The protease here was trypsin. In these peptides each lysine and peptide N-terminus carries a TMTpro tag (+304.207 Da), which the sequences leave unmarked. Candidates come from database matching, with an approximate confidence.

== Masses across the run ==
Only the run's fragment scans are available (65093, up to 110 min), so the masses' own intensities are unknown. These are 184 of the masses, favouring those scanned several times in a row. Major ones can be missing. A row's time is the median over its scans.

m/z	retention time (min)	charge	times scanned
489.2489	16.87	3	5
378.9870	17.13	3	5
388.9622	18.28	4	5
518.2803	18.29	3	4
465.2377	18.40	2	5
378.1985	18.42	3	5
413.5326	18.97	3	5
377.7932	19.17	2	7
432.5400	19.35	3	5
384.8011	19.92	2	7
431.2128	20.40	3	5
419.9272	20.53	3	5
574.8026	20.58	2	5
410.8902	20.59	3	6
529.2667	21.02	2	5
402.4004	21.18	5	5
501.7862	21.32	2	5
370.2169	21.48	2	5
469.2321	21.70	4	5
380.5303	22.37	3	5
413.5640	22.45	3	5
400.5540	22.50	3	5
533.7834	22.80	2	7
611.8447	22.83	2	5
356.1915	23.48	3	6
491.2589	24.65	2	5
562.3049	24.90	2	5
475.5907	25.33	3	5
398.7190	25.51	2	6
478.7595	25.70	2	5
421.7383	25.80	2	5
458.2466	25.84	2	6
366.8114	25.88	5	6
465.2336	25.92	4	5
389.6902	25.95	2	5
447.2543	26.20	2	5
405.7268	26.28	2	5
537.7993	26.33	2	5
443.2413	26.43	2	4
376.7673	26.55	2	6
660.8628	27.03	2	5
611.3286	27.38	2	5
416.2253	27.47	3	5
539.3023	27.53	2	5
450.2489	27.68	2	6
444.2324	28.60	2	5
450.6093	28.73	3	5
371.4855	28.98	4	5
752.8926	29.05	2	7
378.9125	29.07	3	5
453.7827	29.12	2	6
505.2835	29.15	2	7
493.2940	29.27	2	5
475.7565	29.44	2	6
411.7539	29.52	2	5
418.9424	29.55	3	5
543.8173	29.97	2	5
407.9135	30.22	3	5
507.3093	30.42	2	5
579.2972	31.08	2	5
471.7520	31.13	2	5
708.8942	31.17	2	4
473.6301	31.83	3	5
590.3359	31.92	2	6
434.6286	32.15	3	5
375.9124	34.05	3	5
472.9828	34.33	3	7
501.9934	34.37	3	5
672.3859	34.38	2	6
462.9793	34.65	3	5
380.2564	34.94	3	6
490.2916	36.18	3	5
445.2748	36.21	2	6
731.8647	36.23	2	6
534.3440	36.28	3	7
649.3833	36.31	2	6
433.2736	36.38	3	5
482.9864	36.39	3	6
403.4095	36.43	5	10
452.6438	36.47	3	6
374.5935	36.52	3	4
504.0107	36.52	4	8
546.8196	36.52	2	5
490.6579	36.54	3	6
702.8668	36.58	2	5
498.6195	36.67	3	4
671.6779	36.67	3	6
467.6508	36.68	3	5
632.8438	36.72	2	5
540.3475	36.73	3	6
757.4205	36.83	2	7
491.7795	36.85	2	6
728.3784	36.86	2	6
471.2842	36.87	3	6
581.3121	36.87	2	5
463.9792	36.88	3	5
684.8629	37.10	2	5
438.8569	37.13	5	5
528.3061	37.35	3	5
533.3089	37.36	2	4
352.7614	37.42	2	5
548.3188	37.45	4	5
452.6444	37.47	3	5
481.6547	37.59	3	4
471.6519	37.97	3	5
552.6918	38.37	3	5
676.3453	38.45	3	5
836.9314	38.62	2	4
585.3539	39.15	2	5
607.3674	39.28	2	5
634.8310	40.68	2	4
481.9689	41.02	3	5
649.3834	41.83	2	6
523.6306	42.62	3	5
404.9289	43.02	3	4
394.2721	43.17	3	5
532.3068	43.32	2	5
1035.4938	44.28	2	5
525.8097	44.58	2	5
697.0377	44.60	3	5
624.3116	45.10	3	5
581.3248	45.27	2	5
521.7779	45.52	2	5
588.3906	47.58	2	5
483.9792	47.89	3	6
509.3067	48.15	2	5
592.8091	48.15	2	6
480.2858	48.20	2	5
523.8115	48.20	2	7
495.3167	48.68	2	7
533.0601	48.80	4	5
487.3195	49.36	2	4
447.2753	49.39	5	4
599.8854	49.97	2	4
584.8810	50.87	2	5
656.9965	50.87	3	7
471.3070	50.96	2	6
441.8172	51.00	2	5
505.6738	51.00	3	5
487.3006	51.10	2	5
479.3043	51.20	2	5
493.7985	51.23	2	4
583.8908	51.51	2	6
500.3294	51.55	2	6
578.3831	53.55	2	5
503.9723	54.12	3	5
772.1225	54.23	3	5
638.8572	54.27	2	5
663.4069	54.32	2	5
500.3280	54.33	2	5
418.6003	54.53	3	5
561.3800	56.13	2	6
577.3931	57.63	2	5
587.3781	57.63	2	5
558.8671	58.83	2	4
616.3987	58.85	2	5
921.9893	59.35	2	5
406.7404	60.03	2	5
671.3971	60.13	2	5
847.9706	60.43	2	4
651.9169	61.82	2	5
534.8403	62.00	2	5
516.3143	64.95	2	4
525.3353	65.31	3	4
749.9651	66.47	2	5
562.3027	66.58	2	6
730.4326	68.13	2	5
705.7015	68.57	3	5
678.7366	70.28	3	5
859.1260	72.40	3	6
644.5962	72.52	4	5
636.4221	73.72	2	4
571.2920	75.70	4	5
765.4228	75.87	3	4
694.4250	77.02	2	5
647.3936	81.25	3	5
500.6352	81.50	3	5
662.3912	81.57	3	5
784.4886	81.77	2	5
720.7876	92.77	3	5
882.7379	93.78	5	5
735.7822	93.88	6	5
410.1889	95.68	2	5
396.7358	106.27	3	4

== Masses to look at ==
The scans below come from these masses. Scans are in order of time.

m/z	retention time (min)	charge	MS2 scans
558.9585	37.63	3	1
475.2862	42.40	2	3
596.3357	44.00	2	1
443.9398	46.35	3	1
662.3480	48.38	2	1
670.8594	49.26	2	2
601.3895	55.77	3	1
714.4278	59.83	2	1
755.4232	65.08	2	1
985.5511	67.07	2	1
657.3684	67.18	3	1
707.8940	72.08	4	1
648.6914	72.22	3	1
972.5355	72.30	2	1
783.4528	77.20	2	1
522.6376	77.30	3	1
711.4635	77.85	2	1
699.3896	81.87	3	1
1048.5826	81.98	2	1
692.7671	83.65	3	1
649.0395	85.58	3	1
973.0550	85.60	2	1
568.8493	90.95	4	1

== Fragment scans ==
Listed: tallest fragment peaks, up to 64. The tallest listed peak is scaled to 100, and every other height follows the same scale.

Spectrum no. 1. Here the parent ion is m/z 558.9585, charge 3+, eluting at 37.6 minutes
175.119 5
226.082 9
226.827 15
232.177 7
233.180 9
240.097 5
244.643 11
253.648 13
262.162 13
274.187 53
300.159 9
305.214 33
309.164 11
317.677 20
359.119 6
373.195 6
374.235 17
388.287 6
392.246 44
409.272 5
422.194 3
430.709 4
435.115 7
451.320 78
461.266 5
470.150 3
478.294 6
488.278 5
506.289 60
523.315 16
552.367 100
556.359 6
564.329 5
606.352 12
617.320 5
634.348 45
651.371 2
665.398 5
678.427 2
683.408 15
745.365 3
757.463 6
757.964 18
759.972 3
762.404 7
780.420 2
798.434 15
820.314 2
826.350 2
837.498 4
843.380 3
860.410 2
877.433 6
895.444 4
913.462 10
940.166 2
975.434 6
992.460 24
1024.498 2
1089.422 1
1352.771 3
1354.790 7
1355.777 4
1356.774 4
Call: SNQQDDMTK (prob. 0.99)
Ions assigned:
175.119 5 unassigned
226.082 9 unassigned
226.827 15 unassigned
232.177 7 unassigned
233.180 9 unassigned
240.097 5 unassigned
244.643 11 unassigned
253.648 13 unassigned
262.162 13 unassigned
274.187 53 unassigned
300.159 9 unassigned
305.214 33 tag ion
309.164 11 unassigned
317.677 20 unassigned
359.119 6 int(QDD)
373.195 6 unassigned
374.235 17 unassigned
388.287 6 unassigned
392.246 44 b1
409.272 5 unassigned
422.194 3 unassigned
430.709 4 unassigned
435.115 7 unassigned
451.320 78 y1
461.266 5 unassigned
470.150 3 unassigned
478.294 6 a2
488.278 5 b2-H2O
506.289 60 b2
523.315 16 unassigned
552.367 100 y2
556.359 6 unassigned
564.329 5 unassigned
606.352 12 a3
617.320 5 b3-NH3
634.348 45 b3
651.371 2 unassigned
665.398 5 y3-H2O
678.427 2 unassigned
683.408 15 y3
745.365 3 unassigned
757.463 6 unassigned
757.964 18 unassigned
759.972 3 unassigned
762.404 7 b4
780.420 2 y4-H2O
798.434 15 y4
820.314 2 unassigned
826.350 2 unassigned
837.498 4 unassigned
843.380 3 unassigned
860.410 2 b5-NH3
877.433 6 b5
895.444 4 y5-H2O
913.462 10 y5
940.166 2 unassigned
975.434 6 b6-NH3
992.460 24 b6
1024.498 2 y6-NH3
1089.422 1 unassigned
1352.771 3 unassigned
1354.790 7 unassigned
1355.777 4 unassigned
1356.774 4 unassigned

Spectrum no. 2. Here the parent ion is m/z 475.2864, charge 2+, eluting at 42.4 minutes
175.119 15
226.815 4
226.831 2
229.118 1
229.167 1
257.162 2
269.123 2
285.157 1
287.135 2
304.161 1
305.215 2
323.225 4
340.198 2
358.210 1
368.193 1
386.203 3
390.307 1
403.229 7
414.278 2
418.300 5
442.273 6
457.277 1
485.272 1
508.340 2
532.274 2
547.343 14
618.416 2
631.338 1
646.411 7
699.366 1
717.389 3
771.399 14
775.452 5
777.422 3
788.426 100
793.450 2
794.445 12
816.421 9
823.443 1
Call: no confident match

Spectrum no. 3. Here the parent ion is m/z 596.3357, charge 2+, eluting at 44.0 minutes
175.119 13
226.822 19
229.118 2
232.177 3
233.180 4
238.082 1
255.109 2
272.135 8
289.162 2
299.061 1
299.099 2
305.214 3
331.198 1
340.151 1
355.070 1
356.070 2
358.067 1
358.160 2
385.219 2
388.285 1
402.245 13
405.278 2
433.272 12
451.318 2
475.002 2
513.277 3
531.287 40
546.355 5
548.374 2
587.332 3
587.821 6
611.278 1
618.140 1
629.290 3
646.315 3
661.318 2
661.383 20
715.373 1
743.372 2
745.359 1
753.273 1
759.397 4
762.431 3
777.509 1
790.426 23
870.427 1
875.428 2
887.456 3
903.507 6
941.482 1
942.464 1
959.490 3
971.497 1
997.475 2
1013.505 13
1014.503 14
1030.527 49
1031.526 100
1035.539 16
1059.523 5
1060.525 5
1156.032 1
Call: QLDEINR (prob. 0.99)
Ions assigned:
175.119 13 y1
226.822 19 unassigned
229.118 2 unassigned
232.177 3 unassigned
233.180 4 unassigned
238.082 1 unassigned
255.109 2 unassigned
272.135 8 y2-NH3
289.162 2 y2
299.061 1 unassigned
299.099 2 unassigned
305.214 3 tag ion
331.198 1 unassigned
340.151 1 int(LDE-H2O)
355.070 1 unassigned
356.070 2 unassigned
358.067 1 unassigned
358.160 2 int(LDE)
385.219 2 y3-NH3
388.285 1 unassigned
402.245 13 y3
405.278 2 a1
433.272 12 b1
451.318 2 unassigned
475.002 2 unassigned
513.277 3 y4-H2O
531.287 40 y4
546.355 5 b2
548.374 2 unassigned
587.332 3 parent-H2O^2
587.821 6 parent-NH3^2
611.278 1 unassigned
618.140 1 unassigned
629.290 3 y5-NH3
646.315 3 y5
661.318 2 unassigned
661.383 20 b3
715.373 1 unassigned
743.372 2 unassigned
745.359 1 unassigned
753.273 1 unassigned
759.397 4 y6
762.431 3 a4
777.509 1 unassigned
790.426 23 b4
870.427 1 unassigned
875.428 2 unassigned
887.456 3 unassigned
903.507 6 b5
941.482 1 unassigned
942.464 1 unassigned
959.490 3 unassigned
971.497 1 unassigned
997.475 2 unassigned
1013.505 13 unassigned
1014.503 14 unassigned
1030.527 49 unassigned
1031.526 100 unassigned
1035.539 16 unassigned
1059.523 5 unassigned
1060.525 5 unassigned
1156.032 1 unassigned

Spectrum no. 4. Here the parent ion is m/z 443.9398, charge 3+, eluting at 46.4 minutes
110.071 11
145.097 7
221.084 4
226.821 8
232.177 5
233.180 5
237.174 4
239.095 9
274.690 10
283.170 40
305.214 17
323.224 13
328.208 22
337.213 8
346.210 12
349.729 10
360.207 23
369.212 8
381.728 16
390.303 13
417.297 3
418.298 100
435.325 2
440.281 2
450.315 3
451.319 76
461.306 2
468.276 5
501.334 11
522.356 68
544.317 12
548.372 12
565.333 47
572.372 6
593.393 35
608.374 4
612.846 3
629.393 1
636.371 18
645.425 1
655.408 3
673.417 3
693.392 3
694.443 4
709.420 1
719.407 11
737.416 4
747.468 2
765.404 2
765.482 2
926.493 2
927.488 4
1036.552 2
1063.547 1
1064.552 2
Call: IM[+15.9949]ATAAK (prob. 0.99)
Ions assigned:
110.071 11 unassigned
145.097 7 unassigned
221.084 4 unassigned
226.821 8 unassigned
232.177 5 unassigned
233.180 5 unassigned
237.174 4 unassigned
239.095 9 unassigned
274.690 10 unassigned
283.170 40 unassigned
305.214 17 tag ion
323.224 13 unassigned
328.208 22 unassigned
337.213 8 unassigned
346.210 12 unassigned
349.729 10 unassigned
360.207 23 unassigned
369.212 8 unassigned
381.728 16 unassigned
390.303 13 a1
417.297 3 unassigned
418.298 100 b1
435.325 2 unassigned
440.281 2 unassigned
450.315 3 unassigned
451.319 76 y1
461.306 2 unassigned
468.276 5 unassigned
501.334 11 b2-CH4SO
522.356 68 y2
544.317 12 unassigned
548.372 12 unassigned
565.333 47 b2
572.372 6 b3-CH4SO
593.393 35 y3
608.374 4 a3
612.846 3 unassigned
629.393 1 unassigned
636.371 18 b3
645.425 1 unassigned
655.408 3 unassigned
673.417 3 b4-CH4SO
693.392 3 unassigned
694.443 4 y4
709.420 1 a4
719.407 11 b4-H2O
737.416 4 b4
747.468 2 y5-H2O
765.404 2 unassigned
765.482 2 y5
926.493 2 unassigned
927.488 4 unassigned
1036.552 2 unassigned
1063.547 1 unassigned
1064.552 2 unassigned

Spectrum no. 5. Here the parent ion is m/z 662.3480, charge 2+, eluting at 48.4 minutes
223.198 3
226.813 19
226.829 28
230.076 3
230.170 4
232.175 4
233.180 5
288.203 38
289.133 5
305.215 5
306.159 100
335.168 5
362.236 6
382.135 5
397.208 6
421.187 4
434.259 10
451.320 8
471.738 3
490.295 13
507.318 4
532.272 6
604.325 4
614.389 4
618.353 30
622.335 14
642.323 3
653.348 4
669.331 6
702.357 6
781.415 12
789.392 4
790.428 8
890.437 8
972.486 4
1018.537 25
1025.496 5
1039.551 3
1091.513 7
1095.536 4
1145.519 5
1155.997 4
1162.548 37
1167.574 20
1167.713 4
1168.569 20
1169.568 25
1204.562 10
Call: ETSPALDMR (prob. 0.99)
Ions assigned:
223.198 3 unassigned
226.813 19 unassigned
226.829 28 unassigned
230.076 3 unassigned
230.170 4 unassigned
232.175 4 unassigned
233.180 5 unassigned
288.203 38 unassigned
289.133 5 y2-NH3
305.215 5 tag ion
306.159 100 y2
335.168 5 unassigned
362.236 6 unassigned
382.135 5 unassigned
397.208 6 int(PALD)
421.187 4 y3
434.259 10 b1
451.320 8 unassigned
471.738 3 unassigned
490.295 13 unassigned
507.318 4 unassigned
532.272 6 unassigned
604.325 4 b3-H2O
614.389 4 unassigned
618.353 30 unassigned
622.335 14 b3
642.323 3 unassigned
653.348 4 parent-H2O^2
669.331 6 unassigned
702.357 6 y6
781.415 12 unassigned
789.392 4 y7
790.428 8 b5
890.437 8 y8
972.486 4 unassigned
1018.537 25 b7
1025.496 5 unassigned
1039.551 3 unassigned
1091.513 7 unassigned
1095.536 4 unassigned
1145.519 5 unassigned
1155.997 4 unassigned
1162.548 37 unassigned
1167.574 20 unassigned
1167.713 4 unassigned
1168.569 20 unassigned
1169.568 25 unassigned
1204.562 10 unassigned

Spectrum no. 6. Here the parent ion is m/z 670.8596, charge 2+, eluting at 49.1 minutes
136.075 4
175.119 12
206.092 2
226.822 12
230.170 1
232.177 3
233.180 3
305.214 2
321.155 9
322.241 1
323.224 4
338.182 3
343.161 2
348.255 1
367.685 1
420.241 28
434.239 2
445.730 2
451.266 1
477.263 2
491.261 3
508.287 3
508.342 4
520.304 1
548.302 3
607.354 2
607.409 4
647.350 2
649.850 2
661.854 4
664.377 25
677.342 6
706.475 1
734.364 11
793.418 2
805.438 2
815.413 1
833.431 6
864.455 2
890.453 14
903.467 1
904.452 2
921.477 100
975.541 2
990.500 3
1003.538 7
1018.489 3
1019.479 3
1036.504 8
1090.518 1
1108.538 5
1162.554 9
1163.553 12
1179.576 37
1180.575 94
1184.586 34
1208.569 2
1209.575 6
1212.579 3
Call: N[+0.9840]GAEGVGLYR (prob. 0.99)
Ions assigned:
136.075 4 Imm-Y
175.119 12 y1
206.092 2 unassigned
226.822 12 unassigned
230.170 1 unassigned
232.177 3 unassigned
233.180 3 unassigned
305.214 2 tag ion
321.155 9 y2-NH3
322.241 1 unassigned
323.224 4 unassigned
338.182 3 y2
343.161 2 int(EGVG)
348.255 1 unassigned
367.685 1 unassigned
420.241 28 b1
434.239 2 y3-NH3
445.730 2 unassigned
451.266 1 y3
477.263 2 b2
491.261 3 y4-NH3
508.287 3 y4
508.342 4 unassigned
520.304 1 a3
548.302 3 b3
607.354 2 y5
607.409 4 unassigned
647.350 2 y6-NH3
649.850 2 unassigned
661.854 4 parent-H2O^2
664.377 25 y6
677.342 6 b4
706.475 1 unassigned
734.364 11 b5
793.418 2 y7
805.438 2 a6
815.413 1 b6-H2O
833.431 6 b6
864.455 2 y8
890.453 14 b7
903.467 1 y9-H2O
904.452 2 y9-NH3
921.477 100 y9
975.541 2 a8
990.500 3 unassigned
1003.538 7 b8
1018.489 3 unassigned
1019.479 3 unassigned
1036.504 8 unassigned
1090.518 1 unassigned
1108.538 5 unassigned
1162.554 9 unassigned
1163.553 12 unassigned
1179.576 37 unassigned
1180.575 94 unassigned
1184.586 34 unassigned
1208.569 2 unassigned
1209.575 6 unassigned
1212.579 3 unassigned

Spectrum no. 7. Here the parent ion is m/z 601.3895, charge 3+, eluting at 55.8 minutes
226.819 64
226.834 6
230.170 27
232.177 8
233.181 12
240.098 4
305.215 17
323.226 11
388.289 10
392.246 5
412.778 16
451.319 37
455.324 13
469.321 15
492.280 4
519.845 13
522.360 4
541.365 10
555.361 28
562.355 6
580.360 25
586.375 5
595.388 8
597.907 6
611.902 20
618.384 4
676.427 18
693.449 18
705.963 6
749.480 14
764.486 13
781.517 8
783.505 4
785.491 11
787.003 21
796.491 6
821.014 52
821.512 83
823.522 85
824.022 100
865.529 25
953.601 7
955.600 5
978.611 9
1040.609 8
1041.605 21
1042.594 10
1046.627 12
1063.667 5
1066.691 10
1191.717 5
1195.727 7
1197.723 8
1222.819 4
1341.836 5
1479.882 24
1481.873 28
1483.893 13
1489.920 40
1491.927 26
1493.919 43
Call: SKITAIEK (prob. 0.99)
Ions assigned:
226.819 64 unassigned
226.834 6 unassigned
230.170 27 unassigned
232.177 8 unassigned
233.181 12 unassigned
240.098 4 unassigned
305.215 17 tag ion
323.226 11 unassigned
388.289 10 unassigned
392.246 5 b1
412.778 16 b2^2
451.319 37 y1
455.324 13 unassigned
469.321 15 b3^2
492.280 4 unassigned
519.845 13 b4^2
522.360 4 unassigned
541.365 10 unassigned
555.361 28 b5^2
562.355 6 y2-H2O
580.360 25 y2
586.375 5 unassigned
595.388 8 parent-H2O^3
597.907 6 unassigned
611.902 20 b6^2
618.384 4 unassigned
676.427 18 b7^2
693.449 18 y3
705.963 6 y7^2
749.480 14 unassigned
764.486 13 y4
781.517 8 unassigned
783.505 4 unassigned
785.491 11 unassigned
787.003 21 unassigned
796.491 6 unassigned
821.014 52 unassigned
821.512 83 unassigned
823.522 85 unassigned
824.022 100 unassigned
865.529 25 y5
953.601 7 unassigned
955.600 5 unassigned
978.611 9 y6
1040.609 8 unassigned
1041.605 21 unassigned
1042.594 10 unassigned
1046.627 12 unassigned
1063.667 5 unassigned
1066.691 10 unassigned
1191.717 5 unassigned
1195.727 7 unassigned
1197.723 8 unassigned
1222.819 4 b6
1341.836 5 unassigned
1479.882 24 unassigned
1481.873 28 unassigned
1483.893 13 unassigned
1489.920 40 unassigned
1491.927 26 unassigned
1493.919 43 unassigned

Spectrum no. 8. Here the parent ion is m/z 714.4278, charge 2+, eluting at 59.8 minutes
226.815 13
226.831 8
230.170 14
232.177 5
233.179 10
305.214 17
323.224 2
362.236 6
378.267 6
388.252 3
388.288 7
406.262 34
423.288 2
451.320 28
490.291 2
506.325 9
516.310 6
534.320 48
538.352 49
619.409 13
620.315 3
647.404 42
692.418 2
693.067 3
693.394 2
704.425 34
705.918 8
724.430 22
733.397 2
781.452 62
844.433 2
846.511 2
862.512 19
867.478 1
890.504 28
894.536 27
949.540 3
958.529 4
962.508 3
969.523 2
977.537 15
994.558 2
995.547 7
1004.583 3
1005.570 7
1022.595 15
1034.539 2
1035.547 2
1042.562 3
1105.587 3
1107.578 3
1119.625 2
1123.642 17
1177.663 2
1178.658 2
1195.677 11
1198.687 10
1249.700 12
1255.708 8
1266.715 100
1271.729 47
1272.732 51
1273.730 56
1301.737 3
Call: TQLGWSK (prob. 0.99)
Ions assigned:
226.815 13 unassigned
226.831 8 unassigned
230.170 14 unassigned
232.177 5 unassigned
233.179 10 unassigned
305.214 17 tag ion
323.224 2 unassigned
362.236 6 unassigned
378.267 6 a1
388.252 3 unassigned
388.288 7 unassigned
406.262 34 b1
423.288 2 unassigned
451.320 28 y1
490.291 2 unassigned
506.325 9 a2
516.310 6 b2-H2O
534.320 48 b2
538.352 49 y2
619.409 13 a3
620.315 3 unassigned
647.404 42 b3
692.418 2 unassigned
693.067 3 unassigned
693.394 2 unassigned
704.425 34 b4
705.918 8 parent-NH3^2
724.430 22 y3
733.397 2 unassigned
781.452 62 y4
844.433 2 unassigned
846.511 2 unassigned
862.512 19 a5
867.478 1 unassigned
890.504 28 b5
894.536 27 y5
949.540 3 a6
958.529 4 unassigned
962.508 3 unassigned
969.523 2 unassigned
977.537 15 b6
994.558 2 unassigned
995.547 7 unassigned
1004.583 3 y6-H2O
1005.570 7 y6-NH3
1022.595 15 y6
1034.539 2 unassigned
1035.547 2 unassigned
1042.562 3 unassigned
1105.587 3 unassigned
1107.578 3 unassigned
1119.625 2 unassigned
1123.642 17 unassigned
1177.663 2 unassigned
1178.658 2 unassigned
1195.677 11 unassigned
1198.687 10 unassigned
1249.700 12 unassigned
1255.708 8 unassigned
1266.715 100 unassigned
1271.729 47 unassigned
1272.732 51 unassigned
1273.730 56 unassigned
1301.737 3 unassigned

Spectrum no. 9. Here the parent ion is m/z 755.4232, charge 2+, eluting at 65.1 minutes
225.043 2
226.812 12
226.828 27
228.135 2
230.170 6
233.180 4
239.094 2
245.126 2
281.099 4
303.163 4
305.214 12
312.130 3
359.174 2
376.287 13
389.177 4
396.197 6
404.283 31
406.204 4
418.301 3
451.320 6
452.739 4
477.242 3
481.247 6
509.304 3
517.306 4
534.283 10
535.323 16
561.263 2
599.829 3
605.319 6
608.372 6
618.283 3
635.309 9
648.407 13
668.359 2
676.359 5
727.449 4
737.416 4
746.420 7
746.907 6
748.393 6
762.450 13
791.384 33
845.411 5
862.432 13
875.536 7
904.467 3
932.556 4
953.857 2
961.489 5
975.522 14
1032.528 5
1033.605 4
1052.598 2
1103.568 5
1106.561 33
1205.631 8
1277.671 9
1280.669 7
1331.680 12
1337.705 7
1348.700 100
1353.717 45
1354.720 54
Call: VMINLGTAGSSR (prob. 0.99)
Ions assigned:
225.043 2 unassigned
226.812 12 unassigned
226.828 27 unassigned
228.135 2 unassigned
230.170 6 unassigned
233.180 4 unassigned
239.094 2 unassigned
245.126 2 y2-NH3
281.099 4 unassigned
303.163 4 unassigned
305.214 12 tag ion
312.130 3 unassigned
359.174 2 int(MIN)
376.287 13 a1
389.177 4 y4-NH3
396.197 6 unassigned
404.283 31 b1
406.204 4 y4
418.301 3 unassigned
451.320 6 unassigned
452.739 4 unassigned
477.242 3 y5
481.247 6 unassigned
509.304 3 unassigned
517.306 4 unassigned
534.283 10 unassigned
535.323 16 b2
561.263 2 y6-NH3
599.829 3 unassigned
605.319 6 unassigned
608.372 6 unassigned
618.283 3 y7-NH3
635.309 9 y7
648.407 13 b3
668.359 2 unassigned
676.359 5 unassigned
727.449 4 unassigned
737.416 4 unassigned
746.420 7 parent-H2O^2
746.907 6 parent-NH3^2
748.393 6 y8
762.450 13 b4
791.384 33 unassigned
845.411 5 y9-NH3
862.432 13 y9
875.536 7 b5
904.467 3 unassigned
932.556 4 b6
953.857 2 unassigned
961.489 5 unassigned
975.522 14 y10
1032.528 5 unassigned
1033.605 4 b7
1052.598 2 unassigned
1103.568 5 unassigned
1106.561 33 y11
1205.631 8 unassigned
1277.671 9 unassigned
1280.669 7 unassigned
1331.680 12 unassigned
1337.705 7 unassigned
1348.700 100 unassigned
1353.717 45 unassigned
1354.720 54 unassigned
Apparently also in the isolation window: NDAADLGAAGGM[+15.9949]GGM[+15.9949]GGMGGMM (3+), giving y2 281.099, b2 534.283, b3 605.319, b4 676.359, b5 791.384, b6 904.467, b7 961.489, b8 1032.528, b9 1103.568

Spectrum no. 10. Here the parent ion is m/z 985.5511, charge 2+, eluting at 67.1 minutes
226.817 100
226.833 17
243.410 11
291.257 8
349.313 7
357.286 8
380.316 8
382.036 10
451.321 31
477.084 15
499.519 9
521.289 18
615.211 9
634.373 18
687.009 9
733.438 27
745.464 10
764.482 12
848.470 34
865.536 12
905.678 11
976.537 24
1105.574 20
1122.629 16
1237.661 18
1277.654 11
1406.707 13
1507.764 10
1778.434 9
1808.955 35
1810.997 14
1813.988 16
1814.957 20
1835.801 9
Call: TDLVDQETAELK (prob. 0.99)
Ions assigned:
226.817 100 unassigned
226.833 17 unassigned
243.410 11 unassigned
291.257 8 unassigned
349.313 7 unassigned
357.286 8 unassigned
380.316 8 unassigned
382.036 10 unassigned
451.321 31 y1
477.084 15 unassigned
499.519 9 unassigned
521.289 18 b2
615.211 9 unassigned
634.373 18 b3
687.009 9 unassigned
733.438 27 b4
745.464 10 unassigned
764.482 12 y4
848.470 34 b5
865.536 12 y5
905.678 11 unassigned
976.537 24 b6
1105.574 20 b7
1122.629 16 y7
1237.661 18 y8
1277.654 11 b9
1406.707 13 b10
1507.764 10 unassigned
1778.434 9 unassigned
1808.955 35 unassigned
1810.997 14 unassigned
1813.988 16 unassigned
1814.957 20 unassigned
1835.801 9 unassigned

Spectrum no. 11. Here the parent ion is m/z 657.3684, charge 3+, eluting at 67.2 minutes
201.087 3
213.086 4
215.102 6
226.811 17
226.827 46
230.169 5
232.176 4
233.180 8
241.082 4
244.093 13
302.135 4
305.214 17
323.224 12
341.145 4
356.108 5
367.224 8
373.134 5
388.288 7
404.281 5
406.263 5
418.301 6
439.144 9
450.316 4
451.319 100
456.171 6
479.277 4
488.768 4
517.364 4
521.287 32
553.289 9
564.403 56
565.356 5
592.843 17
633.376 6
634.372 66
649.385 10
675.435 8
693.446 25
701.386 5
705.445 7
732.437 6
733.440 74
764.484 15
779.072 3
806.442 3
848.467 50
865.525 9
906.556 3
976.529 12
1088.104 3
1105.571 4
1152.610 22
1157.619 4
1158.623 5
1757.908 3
The same neutral mass as scan 10, at another charge and at about the same time. Shared peaks include scan 10's b3, b4, b5, b6, b7, y1, y4 and y5.
Call: TDLVDQETAELK (prob. 0.99)
Ions assigned:
201.087 3 int(AE)
213.086 4 unassigned
215.102 6 int(VD)
226.811 17 unassigned
226.827 46 unassigned
230.169 5 unassigned
232.176 4 unassigned
233.180 8 unassigned
241.082 4 unassigned
244.093 13 int(DQ)
302.135 4 int(ETA)
305.214 17 tag ion
323.224 12 unassigned
341.145 4 unassigned
356.108 5 unassigned
367.224 8 unassigned
373.134 5 int(DQE)
388.288 7 unassigned
404.281 5 unassigned
406.263 5 b1
418.301 6 unassigned
439.144 9 unassigned
450.316 4 unassigned
451.319 100 y1
456.171 6 unassigned
479.277 4 unassigned
488.768 4 unassigned
517.364 4 unassigned
521.287 32 b2
553.289 9 unassigned
564.403 56 y2
565.356 5 unassigned
592.843 17 unassigned
633.376 6 unassigned
634.372 66 b3
649.385 10 unassigned
675.435 8 y3-H2O
693.446 25 y3
701.386 5 unassigned
705.445 7 a4
732.437 6 unassigned
733.440 74 b4
764.484 15 y4
779.072 3 unassigned
806.442 3 unassigned
848.467 50 b5
865.525 9 y5
906.556 3 unassigned
976.529 12 b6
1088.104 3 unassigned
1105.571 4 b7
1152.610 22 unassigned
1157.619 4 unassigned
1158.623 5 unassigned
1757.908 3 unassigned

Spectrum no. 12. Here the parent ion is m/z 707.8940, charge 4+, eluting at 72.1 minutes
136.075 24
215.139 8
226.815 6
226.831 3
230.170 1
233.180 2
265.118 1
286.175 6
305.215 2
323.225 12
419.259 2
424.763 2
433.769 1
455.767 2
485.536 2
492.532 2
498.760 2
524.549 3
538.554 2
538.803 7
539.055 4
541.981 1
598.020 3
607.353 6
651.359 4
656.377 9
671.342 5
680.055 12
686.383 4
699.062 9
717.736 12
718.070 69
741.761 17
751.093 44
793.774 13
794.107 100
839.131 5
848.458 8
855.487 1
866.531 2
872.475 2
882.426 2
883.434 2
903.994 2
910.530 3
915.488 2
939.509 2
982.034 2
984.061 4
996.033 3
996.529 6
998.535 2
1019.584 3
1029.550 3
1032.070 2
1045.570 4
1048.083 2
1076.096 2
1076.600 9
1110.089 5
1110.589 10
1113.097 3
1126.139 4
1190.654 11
Call: no confident match

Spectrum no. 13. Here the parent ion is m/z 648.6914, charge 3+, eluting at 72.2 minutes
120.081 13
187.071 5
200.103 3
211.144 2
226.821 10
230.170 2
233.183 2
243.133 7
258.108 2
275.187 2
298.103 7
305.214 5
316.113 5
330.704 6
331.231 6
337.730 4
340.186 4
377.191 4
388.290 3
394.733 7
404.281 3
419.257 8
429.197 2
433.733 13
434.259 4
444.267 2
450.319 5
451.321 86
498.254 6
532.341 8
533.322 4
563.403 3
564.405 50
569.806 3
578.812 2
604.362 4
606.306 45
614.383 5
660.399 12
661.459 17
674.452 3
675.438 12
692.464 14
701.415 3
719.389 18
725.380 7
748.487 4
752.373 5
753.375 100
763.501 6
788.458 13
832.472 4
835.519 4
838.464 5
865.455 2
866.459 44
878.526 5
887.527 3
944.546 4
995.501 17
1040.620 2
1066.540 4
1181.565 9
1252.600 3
Call: EGDFLEADAQLK (prob. 0.99)
Ions assigned:
120.081 13 Imm-F
187.071 5 int(AD)
200.103 3 int(AQ)
211.144 2 unassigned
226.821 10 unassigned
230.170 2 unassigned
233.183 2 unassigned
243.133 7 int(LE)
258.108 2 int(ADA)
275.187 2 unassigned
298.103 7 int(EAD-H2O)
305.214 5 tag ion
316.113 5 int(EAD)
330.704 6 unassigned
331.231 6 unassigned
337.730 4 unassigned
340.186 4 unassigned
377.191 4 unassigned
388.290 3 unassigned
394.733 7 unassigned
404.281 3 unassigned
419.257 8 unassigned
429.197 2 int(LEAD)
433.733 13 unassigned
434.259 4 b1
444.267 2 unassigned
450.319 5 unassigned
451.321 86 y1
498.254 6 unassigned
532.341 8 unassigned
533.322 4 unassigned
563.403 3 unassigned
564.405 50 y2
569.806 3 unassigned
578.812 2 unassigned
604.362 4 unassigned
606.306 45 b3
614.383 5 unassigned
660.399 12 unassigned
661.459 17 unassigned
674.452 3 y3-H2O
675.438 12 y3-NH3
692.464 14 y3
701.415 3 unassigned
719.389 18 unassigned
725.380 7 a4
748.487 4 unassigned
752.373 5 unassigned
753.375 100 b4
763.501 6 y4
788.458 13 unassigned
832.472 4 unassigned
835.519 4 unassigned
838.464 5 a5
865.455 2 unassigned
866.459 44 b5
878.526 5 y5
887.527 3 unassigned
944.546 4 unassigned
995.501 17 b6
1040.620 2 unassigned
1066.540 4 b7
1181.565 9 b8
1252.600 3 b9

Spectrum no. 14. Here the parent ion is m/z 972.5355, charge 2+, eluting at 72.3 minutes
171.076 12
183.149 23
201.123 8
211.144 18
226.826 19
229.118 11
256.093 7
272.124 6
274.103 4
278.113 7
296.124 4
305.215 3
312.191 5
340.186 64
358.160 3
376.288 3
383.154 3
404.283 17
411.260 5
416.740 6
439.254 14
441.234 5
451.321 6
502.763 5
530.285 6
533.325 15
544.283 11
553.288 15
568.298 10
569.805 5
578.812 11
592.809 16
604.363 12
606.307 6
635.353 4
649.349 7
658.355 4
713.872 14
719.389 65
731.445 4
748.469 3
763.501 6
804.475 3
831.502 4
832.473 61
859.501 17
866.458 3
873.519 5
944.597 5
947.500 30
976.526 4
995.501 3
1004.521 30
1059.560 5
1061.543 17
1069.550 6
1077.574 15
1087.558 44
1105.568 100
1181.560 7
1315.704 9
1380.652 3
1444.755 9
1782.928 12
Same neutral mass as scan 13, at another charge and at about the same time. Recurring here: scan 13's b3, b5, b6, b8, y1 and y4.
Call: EGDFLEADAQLK (prob. 0.85); or EGDLFEADAQLK (prob. 0.05)
Two adjacent residues could be the other way round.
Ions assigned for the leading candidate:
171.076 12 unassigned
183.149 23 unassigned
201.123 8 unassigned
211.144 18 unassigned
226.826 19 unassigned
229.118 11 unassigned
256.093 7 unassigned
272.124 6 unassigned
274.103 4 unassigned
278.113 7 unassigned
296.124 4 unassigned
305.215 3 tag ion
312.191 5 unassigned
340.186 64 unassigned
358.160 3 unassigned
376.288 3 unassigned
383.154 3 unassigned
404.283 17 unassigned
411.260 5 unassigned
416.740 6 unassigned
439.254 14 unassigned
441.234 5 unassigned
451.321 6 y1
502.763 5 unassigned
530.285 6 unassigned
533.325 15 unassigned
544.283 11 unassigned
553.288 15 unassigned
568.298 10 unassigned
569.805 5 unassigned
578.812 11 unassigned
592.809 16 unassigned
604.363 12 unassigned
606.307 6 b3
635.353 4 unassigned
649.349 7 unassigned
658.355 4 unassigned
713.872 14 unassigned
719.389 65 unassigned
731.445 4 unassigned
748.469 3 unassigned
763.501 6 y4
804.475 3 unassigned
831.502 4 unassigned
832.473 61 unassigned
859.501 17 unassigned
866.458 3 b5
873.519 5 unassigned
944.597 5 unassigned
947.500 30 unassigned
976.526 4 unassigned
995.501 3 b6
1004.521 30 unassigned
1059.560 5 unassigned
1061.543 17 unassigned
1069.550 6 unassigned
1077.574 15 unassigned
1087.558 44 unassigned
1105.568 100 unassigned
1181.560 7 b8
1315.704 9 unassigned
1380.652 3 b10
1444.755 9 unassigned
1782.928 12 unassigned

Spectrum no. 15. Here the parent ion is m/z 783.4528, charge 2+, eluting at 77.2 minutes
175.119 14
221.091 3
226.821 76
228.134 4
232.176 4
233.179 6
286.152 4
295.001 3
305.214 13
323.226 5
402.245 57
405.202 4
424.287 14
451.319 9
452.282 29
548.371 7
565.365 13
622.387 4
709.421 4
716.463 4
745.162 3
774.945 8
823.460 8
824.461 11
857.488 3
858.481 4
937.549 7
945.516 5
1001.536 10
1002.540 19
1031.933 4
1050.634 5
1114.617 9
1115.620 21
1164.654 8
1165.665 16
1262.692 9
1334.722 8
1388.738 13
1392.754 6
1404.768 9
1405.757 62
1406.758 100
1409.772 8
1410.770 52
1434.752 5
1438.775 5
Call: FIGSGGILDVQR (prob. 0.99)
Ions assigned:
175.119 14 y1
221.091 3 unassigned
226.821 76 unassigned
228.134 4 int(GGI)
232.176 4 unassigned
233.179 6 unassigned
286.152 4 y2-NH3
295.001 3 unassigned
305.214 13 tag ion
323.226 5 unassigned
402.245 57 y3
405.202 4 unassigned
424.287 14 a1
451.319 9 unassigned
452.282 29 b1
548.371 7 unassigned
565.365 13 b2
622.387 4 b3
709.421 4 b4
716.463 4 unassigned
745.162 3 unassigned
774.945 8 unassigned
823.460 8 b6
824.461 11 unassigned
857.488 3 y8
858.481 4 unassigned
937.549 7 unassigned
945.516 5 unassigned
1001.536 10 y10
1002.540 19 unassigned
1031.933 4 unassigned
1050.634 5 unassigned
1114.617 9 y11
1115.620 21 unassigned
1164.654 8 b9
1165.665 16 unassigned
1262.692 9 unassigned
1334.722 8 unassigned
1388.738 13 unassigned
1392.754 6 unassigned
1404.768 9 unassigned
1405.757 62 unassigned
1406.758 100 unassigned
1409.772 8 unassigned
1410.770 52 unassigned
1434.752 5 unassigned
1438.775 5 unassigned

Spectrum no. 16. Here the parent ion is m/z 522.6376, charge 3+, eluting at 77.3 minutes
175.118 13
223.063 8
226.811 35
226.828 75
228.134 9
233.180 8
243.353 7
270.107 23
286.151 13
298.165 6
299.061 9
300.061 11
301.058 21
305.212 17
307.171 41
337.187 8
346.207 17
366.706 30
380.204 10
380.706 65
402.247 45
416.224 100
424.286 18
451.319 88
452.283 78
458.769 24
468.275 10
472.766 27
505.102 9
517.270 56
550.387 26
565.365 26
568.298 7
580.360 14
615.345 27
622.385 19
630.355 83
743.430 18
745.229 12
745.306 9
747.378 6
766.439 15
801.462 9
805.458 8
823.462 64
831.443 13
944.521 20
The same neutral mass as scan 15, at another charge and at about the same time. The peaks in common include scan 15's b1, b2, b3, b6, y1 and y3.
Call: FIGSGGILDVQR (prob. 0.99)
Ions assigned:
175.118 13 y1
223.063 8 unassigned
226.811 35 unassigned
226.828 75 unassigned
228.134 9 int(VQ)
233.180 8 unassigned
243.353 7 unassigned
270.107 23 unassigned
286.151 13 y2-NH3
298.165 6 unassigned
299.061 9 unassigned
300.061 11 unassigned
301.058 21 unassigned
305.212 17 tag ion
307.171 41 y5-NH3^2
337.187 8 unassigned
346.207 17 unassigned
366.706 30 unassigned
380.204 10 unassigned
380.706 65 unassigned
402.247 45 y3
416.224 100 unassigned
424.286 18 a1
451.319 88 unassigned
452.283 78 b1
458.769 24 unassigned
468.275 10 unassigned
472.766 27 y9^2
505.102 9 unassigned
517.270 56 y4
550.387 26 unassigned
565.365 26 b2
568.298 7 unassigned
580.360 14 unassigned
615.345 27 unassigned
622.385 19 b3
630.355 83 y5
743.430 18 y6
745.229 12 unassigned
745.306 9 unassigned
747.378 6 unassigned
766.439 15 b5
801.462 9 unassigned
805.458 8 b6-H2O
823.462 64 b6
831.443 13 unassigned
944.521 20 y9

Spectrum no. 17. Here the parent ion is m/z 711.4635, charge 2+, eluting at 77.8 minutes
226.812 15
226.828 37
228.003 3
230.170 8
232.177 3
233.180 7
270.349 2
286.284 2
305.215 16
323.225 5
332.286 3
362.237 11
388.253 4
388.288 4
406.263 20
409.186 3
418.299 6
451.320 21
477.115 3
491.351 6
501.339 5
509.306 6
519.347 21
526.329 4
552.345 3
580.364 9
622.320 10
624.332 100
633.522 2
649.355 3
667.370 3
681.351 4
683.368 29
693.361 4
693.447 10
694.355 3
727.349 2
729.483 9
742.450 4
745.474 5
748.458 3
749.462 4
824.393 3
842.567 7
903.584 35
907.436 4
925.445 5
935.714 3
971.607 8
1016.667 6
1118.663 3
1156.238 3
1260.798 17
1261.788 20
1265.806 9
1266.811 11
Call: TLPLLEK (prob. 0.95)
Ions assigned:
226.812 15 unassigned
226.828 37 unassigned
228.003 3 unassigned
230.170 8 unassigned
232.177 3 unassigned
233.180 7 unassigned
270.349 2 unassigned
286.284 2 unassigned
305.215 16 tag ion
323.225 5 unassigned
332.286 3 unassigned
362.237 11 unassigned
388.253 4 unassigned
388.288 4 unassigned
406.263 20 b1
409.186 3 unassigned
418.299 6 unassigned
451.320 21 y1
477.115 3 unassigned
491.351 6 a2
501.339 5 b2-H2O
509.306 6 unassigned
519.347 21 b2
526.329 4 unassigned
552.345 3 unassigned
580.364 9 y2
622.320 10 unassigned
624.332 100 unassigned
633.522 2 unassigned
649.355 3 unassigned
667.370 3 unassigned
681.351 4 unassigned
683.368 29 unassigned
693.361 4 unassigned
693.447 10 y3
694.355 3 unassigned
727.349 2 unassigned
729.483 9 b4
742.450 4 unassigned
745.474 5 unassigned
748.458 3 unassigned
749.462 4 unassigned
824.393 3 unassigned
842.567 7 b5
903.584 35 y5
907.436 4 unassigned
925.445 5 unassigned
935.714 3 unassigned
971.607 8 b6
1016.667 6 y6
1118.663 3 unassigned
1156.238 3 unassigned
1260.798 17 unassigned
1261.788 20 unassigned
1265.806 9 unassigned
1266.811 11 unassigned

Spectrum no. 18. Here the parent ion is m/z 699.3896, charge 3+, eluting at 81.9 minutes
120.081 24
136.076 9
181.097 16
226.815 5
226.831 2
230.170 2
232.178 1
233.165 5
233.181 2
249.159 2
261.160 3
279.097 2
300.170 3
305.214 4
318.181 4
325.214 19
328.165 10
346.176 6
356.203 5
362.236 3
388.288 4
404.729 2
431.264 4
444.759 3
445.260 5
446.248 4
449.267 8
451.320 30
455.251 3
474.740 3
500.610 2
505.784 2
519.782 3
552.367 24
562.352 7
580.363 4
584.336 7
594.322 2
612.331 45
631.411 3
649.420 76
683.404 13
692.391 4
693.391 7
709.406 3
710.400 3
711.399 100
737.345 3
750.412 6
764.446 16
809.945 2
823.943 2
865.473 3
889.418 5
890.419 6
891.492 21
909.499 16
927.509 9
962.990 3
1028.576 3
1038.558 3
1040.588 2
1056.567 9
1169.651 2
Call: GSYVPTFIYDPTK (prob. 0.99)
Ions assigned:
120.081 24 Imm-F
136.076 9 Imm-Y
181.097 16 unassigned
226.815 5 unassigned
226.831 2 unassigned
230.170 2 unassigned
232.178 1 unassigned
233.165 5 int(FI-CO)
233.181 2 unassigned
249.159 2 unassigned
261.160 3 int(FI)
279.097 2 int(YD)
300.170 3 unassigned
305.214 4 tag ion
318.181 4 unassigned
325.214 19 y3^2
328.165 10 int(PTF-H2O)
346.176 6 int(PTF)
356.203 5 unassigned
362.236 3 b1
388.288 4 unassigned
404.729 2 unassigned
431.264 4 unassigned
444.759 3 unassigned
445.260 5 unassigned
446.248 4 unassigned
449.267 8 b2
451.320 30 y1
455.251 3 y5-H2O^2
474.740 3 unassigned
500.610 2 unassigned
505.784 2 unassigned
519.782 3 unassigned
552.367 24 y2
562.352 7 unassigned
580.363 4 unassigned
584.336 7 a3
594.322 2 b3-H2O
612.331 45 b3
631.411 3 y3-H2O
649.420 76 y3
683.404 13 a4
692.391 4 unassigned
693.391 7 y9^2
709.406 3 unassigned
710.400 3 unassigned
711.399 100 b4
737.345 3 int(PTFIYD)
750.412 6 unassigned
764.446 16 y4
809.945 2 unassigned
823.943 2 unassigned
865.473 3 unassigned
889.418 5 unassigned
890.419 6 unassigned
891.492 21 b6-H2O
909.499 16 b6
927.509 9 y5
962.990 3 unassigned
1028.576 3 a7
1038.558 3 b7-H2O
1040.588 2 y6
1056.567 9 b7
1169.651 2 b8

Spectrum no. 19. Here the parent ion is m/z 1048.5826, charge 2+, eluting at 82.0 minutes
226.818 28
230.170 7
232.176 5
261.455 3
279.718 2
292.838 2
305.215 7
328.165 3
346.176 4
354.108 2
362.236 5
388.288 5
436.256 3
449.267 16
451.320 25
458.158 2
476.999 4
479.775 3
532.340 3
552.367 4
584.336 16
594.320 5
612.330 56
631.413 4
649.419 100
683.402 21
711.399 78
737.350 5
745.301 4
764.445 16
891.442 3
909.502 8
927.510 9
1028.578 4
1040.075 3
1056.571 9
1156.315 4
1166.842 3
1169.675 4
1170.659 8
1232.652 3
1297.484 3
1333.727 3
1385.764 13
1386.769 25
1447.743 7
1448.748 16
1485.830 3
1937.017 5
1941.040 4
The same neutral mass as scan 18, at another charge and at about the same time. Recurring here: that scan's b4, b6, b7, y1, y2, y3, y4 and y5.
Call: GSYVPTFIYDPTK (prob. 0.99)
Ions assigned:
226.818 28 unassigned
230.170 7 unassigned
232.176 5 unassigned
261.455 3 unassigned
279.718 2 unassigned
292.838 2 unassigned
305.215 7 tag ion
328.165 3 int(PTF-H2O)
346.176 4 int(PTF)
354.108 2 unassigned
362.236 5 b1
388.288 5 unassigned
436.256 3 unassigned
449.267 16 b2
451.320 25 y1
458.158 2 unassigned
476.999 4 unassigned
479.775 3 unassigned
532.340 3 unassigned
552.367 4 y2
584.336 16 a3
594.320 5 b3-H2O
612.330 56 b3
631.413 4 y3-H2O
649.419 100 y3
683.402 21 a4
711.399 78 b4
737.350 5 int(PTFIYD)
745.301 4 unassigned
764.445 16 y4
891.442 3 unassigned
909.502 8 b6
927.510 9 y5
1028.578 4 a7
1040.075 3 parent-NH3^2
1056.571 9 b7
1156.315 4 unassigned
1166.842 3 unassigned
1169.675 4 unassigned
1170.659 8 unassigned
1232.652 3 unassigned
1297.484 3 unassigned
1333.727 3 unassigned
1385.764 13 y9
1386.769 25 unassigned
1447.743 7 b10
1448.748 16 unassigned
1485.830 3 unassigned
1937.017 5 unassigned
1941.040 4 unassigned

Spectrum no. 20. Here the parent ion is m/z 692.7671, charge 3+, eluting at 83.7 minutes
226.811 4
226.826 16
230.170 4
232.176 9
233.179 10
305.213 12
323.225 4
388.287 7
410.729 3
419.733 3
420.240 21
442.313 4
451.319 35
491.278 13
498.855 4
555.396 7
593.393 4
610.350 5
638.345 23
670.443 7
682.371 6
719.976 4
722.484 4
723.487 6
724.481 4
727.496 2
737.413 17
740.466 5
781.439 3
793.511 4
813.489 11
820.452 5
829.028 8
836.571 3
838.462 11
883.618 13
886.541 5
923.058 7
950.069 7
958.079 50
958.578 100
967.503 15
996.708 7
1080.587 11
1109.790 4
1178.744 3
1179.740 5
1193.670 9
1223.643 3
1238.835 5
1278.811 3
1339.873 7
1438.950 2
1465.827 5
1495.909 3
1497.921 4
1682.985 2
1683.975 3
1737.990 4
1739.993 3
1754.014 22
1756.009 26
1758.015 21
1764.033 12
Call: DAFVTELLKK (prob. 0.99)
Ions assigned:
226.811 4 unassigned
226.826 16 unassigned
230.170 4 unassigned
232.176 9 unassigned
233.179 10 unassigned
305.213 12 tag ion
323.225 4 unassigned
388.287 7 unassigned
410.729 3 unassigned
419.733 3 unassigned
420.240 21 b1
442.313 4 y2^2
451.319 35 y1
491.278 13 b2
498.855 4 y3^2
555.396 7 y4^2
593.393 4 unassigned
610.350 5 a3
638.345 23 b3
670.443 7 y6^2
682.371 6 unassigned
719.976 4 y7^2
722.484 4 unassigned
723.487 6 unassigned
724.481 4 unassigned
727.496 2 unassigned
737.413 17 b4
740.466 5 unassigned
781.439 3 unassigned
793.511 4 y8^2
813.489 11 b9^2
820.452 5 b5-H2O
829.028 8 y9^2
836.571 3 unassigned
838.462 11 b5
883.618 13 y2
886.541 5 unassigned
923.058 7 unassigned
950.069 7 unassigned
958.079 50 unassigned
958.578 100 unassigned
967.503 15 b6
996.708 7 y3
1080.587 11 b7
1109.790 4 y4
1178.744 3 unassigned
1179.740 5 unassigned
1193.670 9 b8
1223.643 3 unassigned
1238.835 5 y5
1278.811 3 unassigned
1339.873 7 y6
1438.950 2 y7
1465.827 5 unassigned
1495.909 3 unassigned
1497.921 4 unassigned
1682.985 2 unassigned
1683.975 3 unassigned
1737.990 4 unassigned
1739.993 3 unassigned
1754.014 22 unassigned
1756.009 26 unassigned
1758.015 21 unassigned
1764.033 12 unassigned

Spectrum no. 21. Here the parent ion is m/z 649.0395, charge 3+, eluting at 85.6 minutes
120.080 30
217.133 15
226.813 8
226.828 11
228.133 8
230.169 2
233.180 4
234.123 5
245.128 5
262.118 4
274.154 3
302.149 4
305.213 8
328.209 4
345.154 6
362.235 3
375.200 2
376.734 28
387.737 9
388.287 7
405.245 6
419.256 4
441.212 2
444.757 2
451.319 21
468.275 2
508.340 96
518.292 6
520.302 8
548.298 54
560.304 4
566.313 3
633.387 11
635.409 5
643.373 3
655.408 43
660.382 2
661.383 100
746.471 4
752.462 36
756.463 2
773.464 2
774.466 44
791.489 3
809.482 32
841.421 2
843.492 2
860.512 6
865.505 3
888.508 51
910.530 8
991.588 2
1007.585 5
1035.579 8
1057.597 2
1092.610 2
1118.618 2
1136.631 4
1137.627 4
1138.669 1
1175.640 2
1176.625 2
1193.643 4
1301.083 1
Call: GGELLNFTGPFGK (prob. 0.65); or GGELINFTGPFGK (prob. 0.35)
The sequence fits with Ile and with Leu.
Ions assigned for the leading candidate:
120.080 30 Imm-F
217.133 15 int(PF-CO)
226.813 8 unassigned
226.828 11 unassigned
228.133 8 int(LN)
230.169 2 unassigned
233.180 4 unassigned
234.123 5 int(NF-CO)
245.128 5 int(PF)
262.118 4 int(NF)
274.154 3 unassigned
302.149 4 int(GPF)
305.213 8 tag ion
328.209 4 y3^2
345.154 6 unassigned
362.235 3 b1
375.200 2 int(LNF)
376.734 28 y4^2
387.737 9 unassigned
388.287 7 unassigned
405.245 6 y5^2
419.256 4 b2
441.212 2 unassigned
444.757 2 unassigned
451.319 21 y1
468.275 2 unassigned
508.340 96 y2
518.292 6 unassigned
520.302 8 a3
548.298 54 b3
560.304 4 unassigned
566.313 3 unassigned
633.387 11 a4
635.409 5 unassigned
643.373 3 unassigned
655.408 43 y3
660.382 2 unassigned
661.383 100 b4
746.471 4 a5
752.462 36 y4
756.463 2 b5-H2O
773.464 2 unassigned
774.466 44 b5
791.489 3 unassigned
809.482 32 y5
841.421 2 unassigned
843.492 2 unassigned
860.512 6 a6
865.505 3 unassigned
888.508 51 b6
910.530 8 y6
991.588 2 unassigned
1007.585 5 a7
1035.579 8 b7
1057.597 2 y7
1092.610 2 unassigned
1118.618 2 b8-H2O
1136.631 4 b8
1137.627 4 b8 isotope
1138.669 1 unassigned
1175.640 2 b9-H2O
1176.625 2 b9-NH3
1193.643 4 b9
1301.083 1 unassigned

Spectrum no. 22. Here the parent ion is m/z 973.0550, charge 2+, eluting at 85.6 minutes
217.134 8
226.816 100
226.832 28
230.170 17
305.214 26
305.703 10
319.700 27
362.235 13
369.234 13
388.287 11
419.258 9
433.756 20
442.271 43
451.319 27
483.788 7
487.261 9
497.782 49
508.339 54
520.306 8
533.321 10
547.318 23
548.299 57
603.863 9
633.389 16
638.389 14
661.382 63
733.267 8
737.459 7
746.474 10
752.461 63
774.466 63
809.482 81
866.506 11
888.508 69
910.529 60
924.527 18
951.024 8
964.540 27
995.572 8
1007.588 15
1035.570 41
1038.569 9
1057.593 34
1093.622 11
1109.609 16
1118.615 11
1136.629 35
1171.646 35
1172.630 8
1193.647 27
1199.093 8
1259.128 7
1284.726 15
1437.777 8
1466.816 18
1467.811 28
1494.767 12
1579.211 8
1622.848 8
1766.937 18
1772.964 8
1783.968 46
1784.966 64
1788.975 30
Call: GGELLNFTGPFGK (prob. 0.65); or GGELINFTGPFGK (prob. 0.35)
The sequence fits with Ile and with Leu.
Ions assigned for the leading candidate:
217.134 8 unassigned
226.816 100 unassigned
226.832 28 unassigned
230.170 17 unassigned
305.214 26 tag ion
305.703 10 unassigned
319.700 27 unassigned
362.235 13 b1
369.234 13 unassigned
388.287 11 unassigned
419.258 9 b2
433.756 20 unassigned
442.271 43 unassigned
451.319 27 y1
483.788 7 unassigned
487.261 9 unassigned
497.782 49 unassigned
508.339 54 y2
520.306 8 a3
533.321 10 unassigned
547.318 23 unassigned
548.299 57 b3
603.863 9 unassigned
633.389 16 a4
638.389 14 unassigned
661.382 63 b4
733.267 8 unassigned
737.459 7 unassigned
746.474 10 a5
752.461 63 y4
774.466 63 b5
809.482 81 y5
866.506 11 unassigned
888.508 69 b6
910.529 60 y6
924.527 18 unassigned
951.024 8 unassigned
964.540 27 parent-NH3^2
995.572 8 unassigned
1007.588 15 a7
1035.570 41 b7
1038.569 9 unassigned
1057.593 34 y7
1093.622 11 unassigned
1109.609 16 unassigned
1118.615 11 b8-H2O
1136.629 35 b8
1171.646 35 y8
1172.630 8 unassigned
1193.647 27 b9
1199.093 8 unassigned
1259.128 7 unassigned
1284.726 15 y9
1437.777 8 b11
1466.816 18 unassigned
1467.811 28 unassigned
1494.767 12 unassigned
1579.211 8 unassigned
1622.848 8 unassigned
1766.937 18 unassigned
1772.964 8 unassigned
1783.968 46 unassigned
1784.966 64 unassigned
1788.975 30 unassigned

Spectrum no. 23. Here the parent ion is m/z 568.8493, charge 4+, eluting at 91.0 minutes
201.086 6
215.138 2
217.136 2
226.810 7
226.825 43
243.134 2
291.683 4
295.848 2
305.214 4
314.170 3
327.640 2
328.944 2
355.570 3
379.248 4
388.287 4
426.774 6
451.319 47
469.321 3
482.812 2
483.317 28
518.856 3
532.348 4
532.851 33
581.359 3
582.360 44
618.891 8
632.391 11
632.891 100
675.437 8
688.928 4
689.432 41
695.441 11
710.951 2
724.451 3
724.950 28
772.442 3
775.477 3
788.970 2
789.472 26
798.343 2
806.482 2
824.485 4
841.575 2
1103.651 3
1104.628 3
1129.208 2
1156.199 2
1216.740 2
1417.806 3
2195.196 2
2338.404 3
Call: DKIVAELAELMK (prob. 0.99)
Ions assigned:
201.086 6 int(AE)
215.138 2 int(EL-CO)
217.136 2 unassigned
226.810 7 unassigned
226.825 43 unassigned
243.134 2 int(EL)
291.683 4 y2^2
295.848 2 unassigned
305.214 4 tag ion
314.170 3 int(AEL)
327.640 2 unassigned
328.944 2 unassigned
355.570 3 unassigned
379.248 4 unassigned
388.287 4 unassigned
426.774 6 b2^2
451.319 47 y1
469.321 3 unassigned
482.812 2 unassigned
483.317 28 b3^2
518.856 3 unassigned
532.348 4 unassigned
532.851 33 b4^2
581.359 3 unassigned
582.360 44 y2
618.891 8 unassigned
632.391 11 unassigned
632.891 100 b6^2
675.437 8 unassigned
688.928 4 unassigned
689.432 41 b7^2
695.441 11 y3
710.951 2 unassigned
724.451 3 unassigned
724.950 28 b8^2
772.442 3 unassigned
775.477 3 unassigned
788.970 2 unassigned
789.472 26 b9^2
798.343 2 unassigned
806.482 2 y4-H2O
824.485 4 y4
841.575 2 unassigned
1103.651 3 unassigned
1104.628 3 unassigned
1129.208 2 unassigned
1156.199 2 unassigned
1216.740 2 unassigned
1417.806 3 unassigned
2195.196 2 unassigned
2338.404 3 unassigned

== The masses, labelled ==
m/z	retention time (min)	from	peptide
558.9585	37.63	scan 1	SNQQDDMTK
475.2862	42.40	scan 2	no label
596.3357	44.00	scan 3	QLDEINR
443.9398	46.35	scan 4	IM[+15.9949]ATAAK
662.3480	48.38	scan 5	ETSPALDMR
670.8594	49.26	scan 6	N[+0.9840]GAEGVGLYR
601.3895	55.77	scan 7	SKITAIEK
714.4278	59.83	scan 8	TQLGWSK
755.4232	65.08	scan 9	VMINLGTAGSSR
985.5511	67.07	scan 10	TDLVDQETAELK
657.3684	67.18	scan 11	TDLVDQETAELK
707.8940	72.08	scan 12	no label
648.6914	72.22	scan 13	EGDFLEADAQLK
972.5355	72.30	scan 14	EGDFLEADAQLK
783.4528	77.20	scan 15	FIGSGGILDVQR
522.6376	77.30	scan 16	FIGSGGILDVQR
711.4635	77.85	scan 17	TLPLLEK
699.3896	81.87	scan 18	GSYVPTFIYDPTK
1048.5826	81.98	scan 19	GSYVPTFIYDPTK
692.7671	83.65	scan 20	DAFVTELLKK
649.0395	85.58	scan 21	GGELLNFTGPFGK (I or L uncertain)
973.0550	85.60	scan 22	GGELLNFTGPFGK (I or L uncertain)
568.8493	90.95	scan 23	DKIVAELAELMK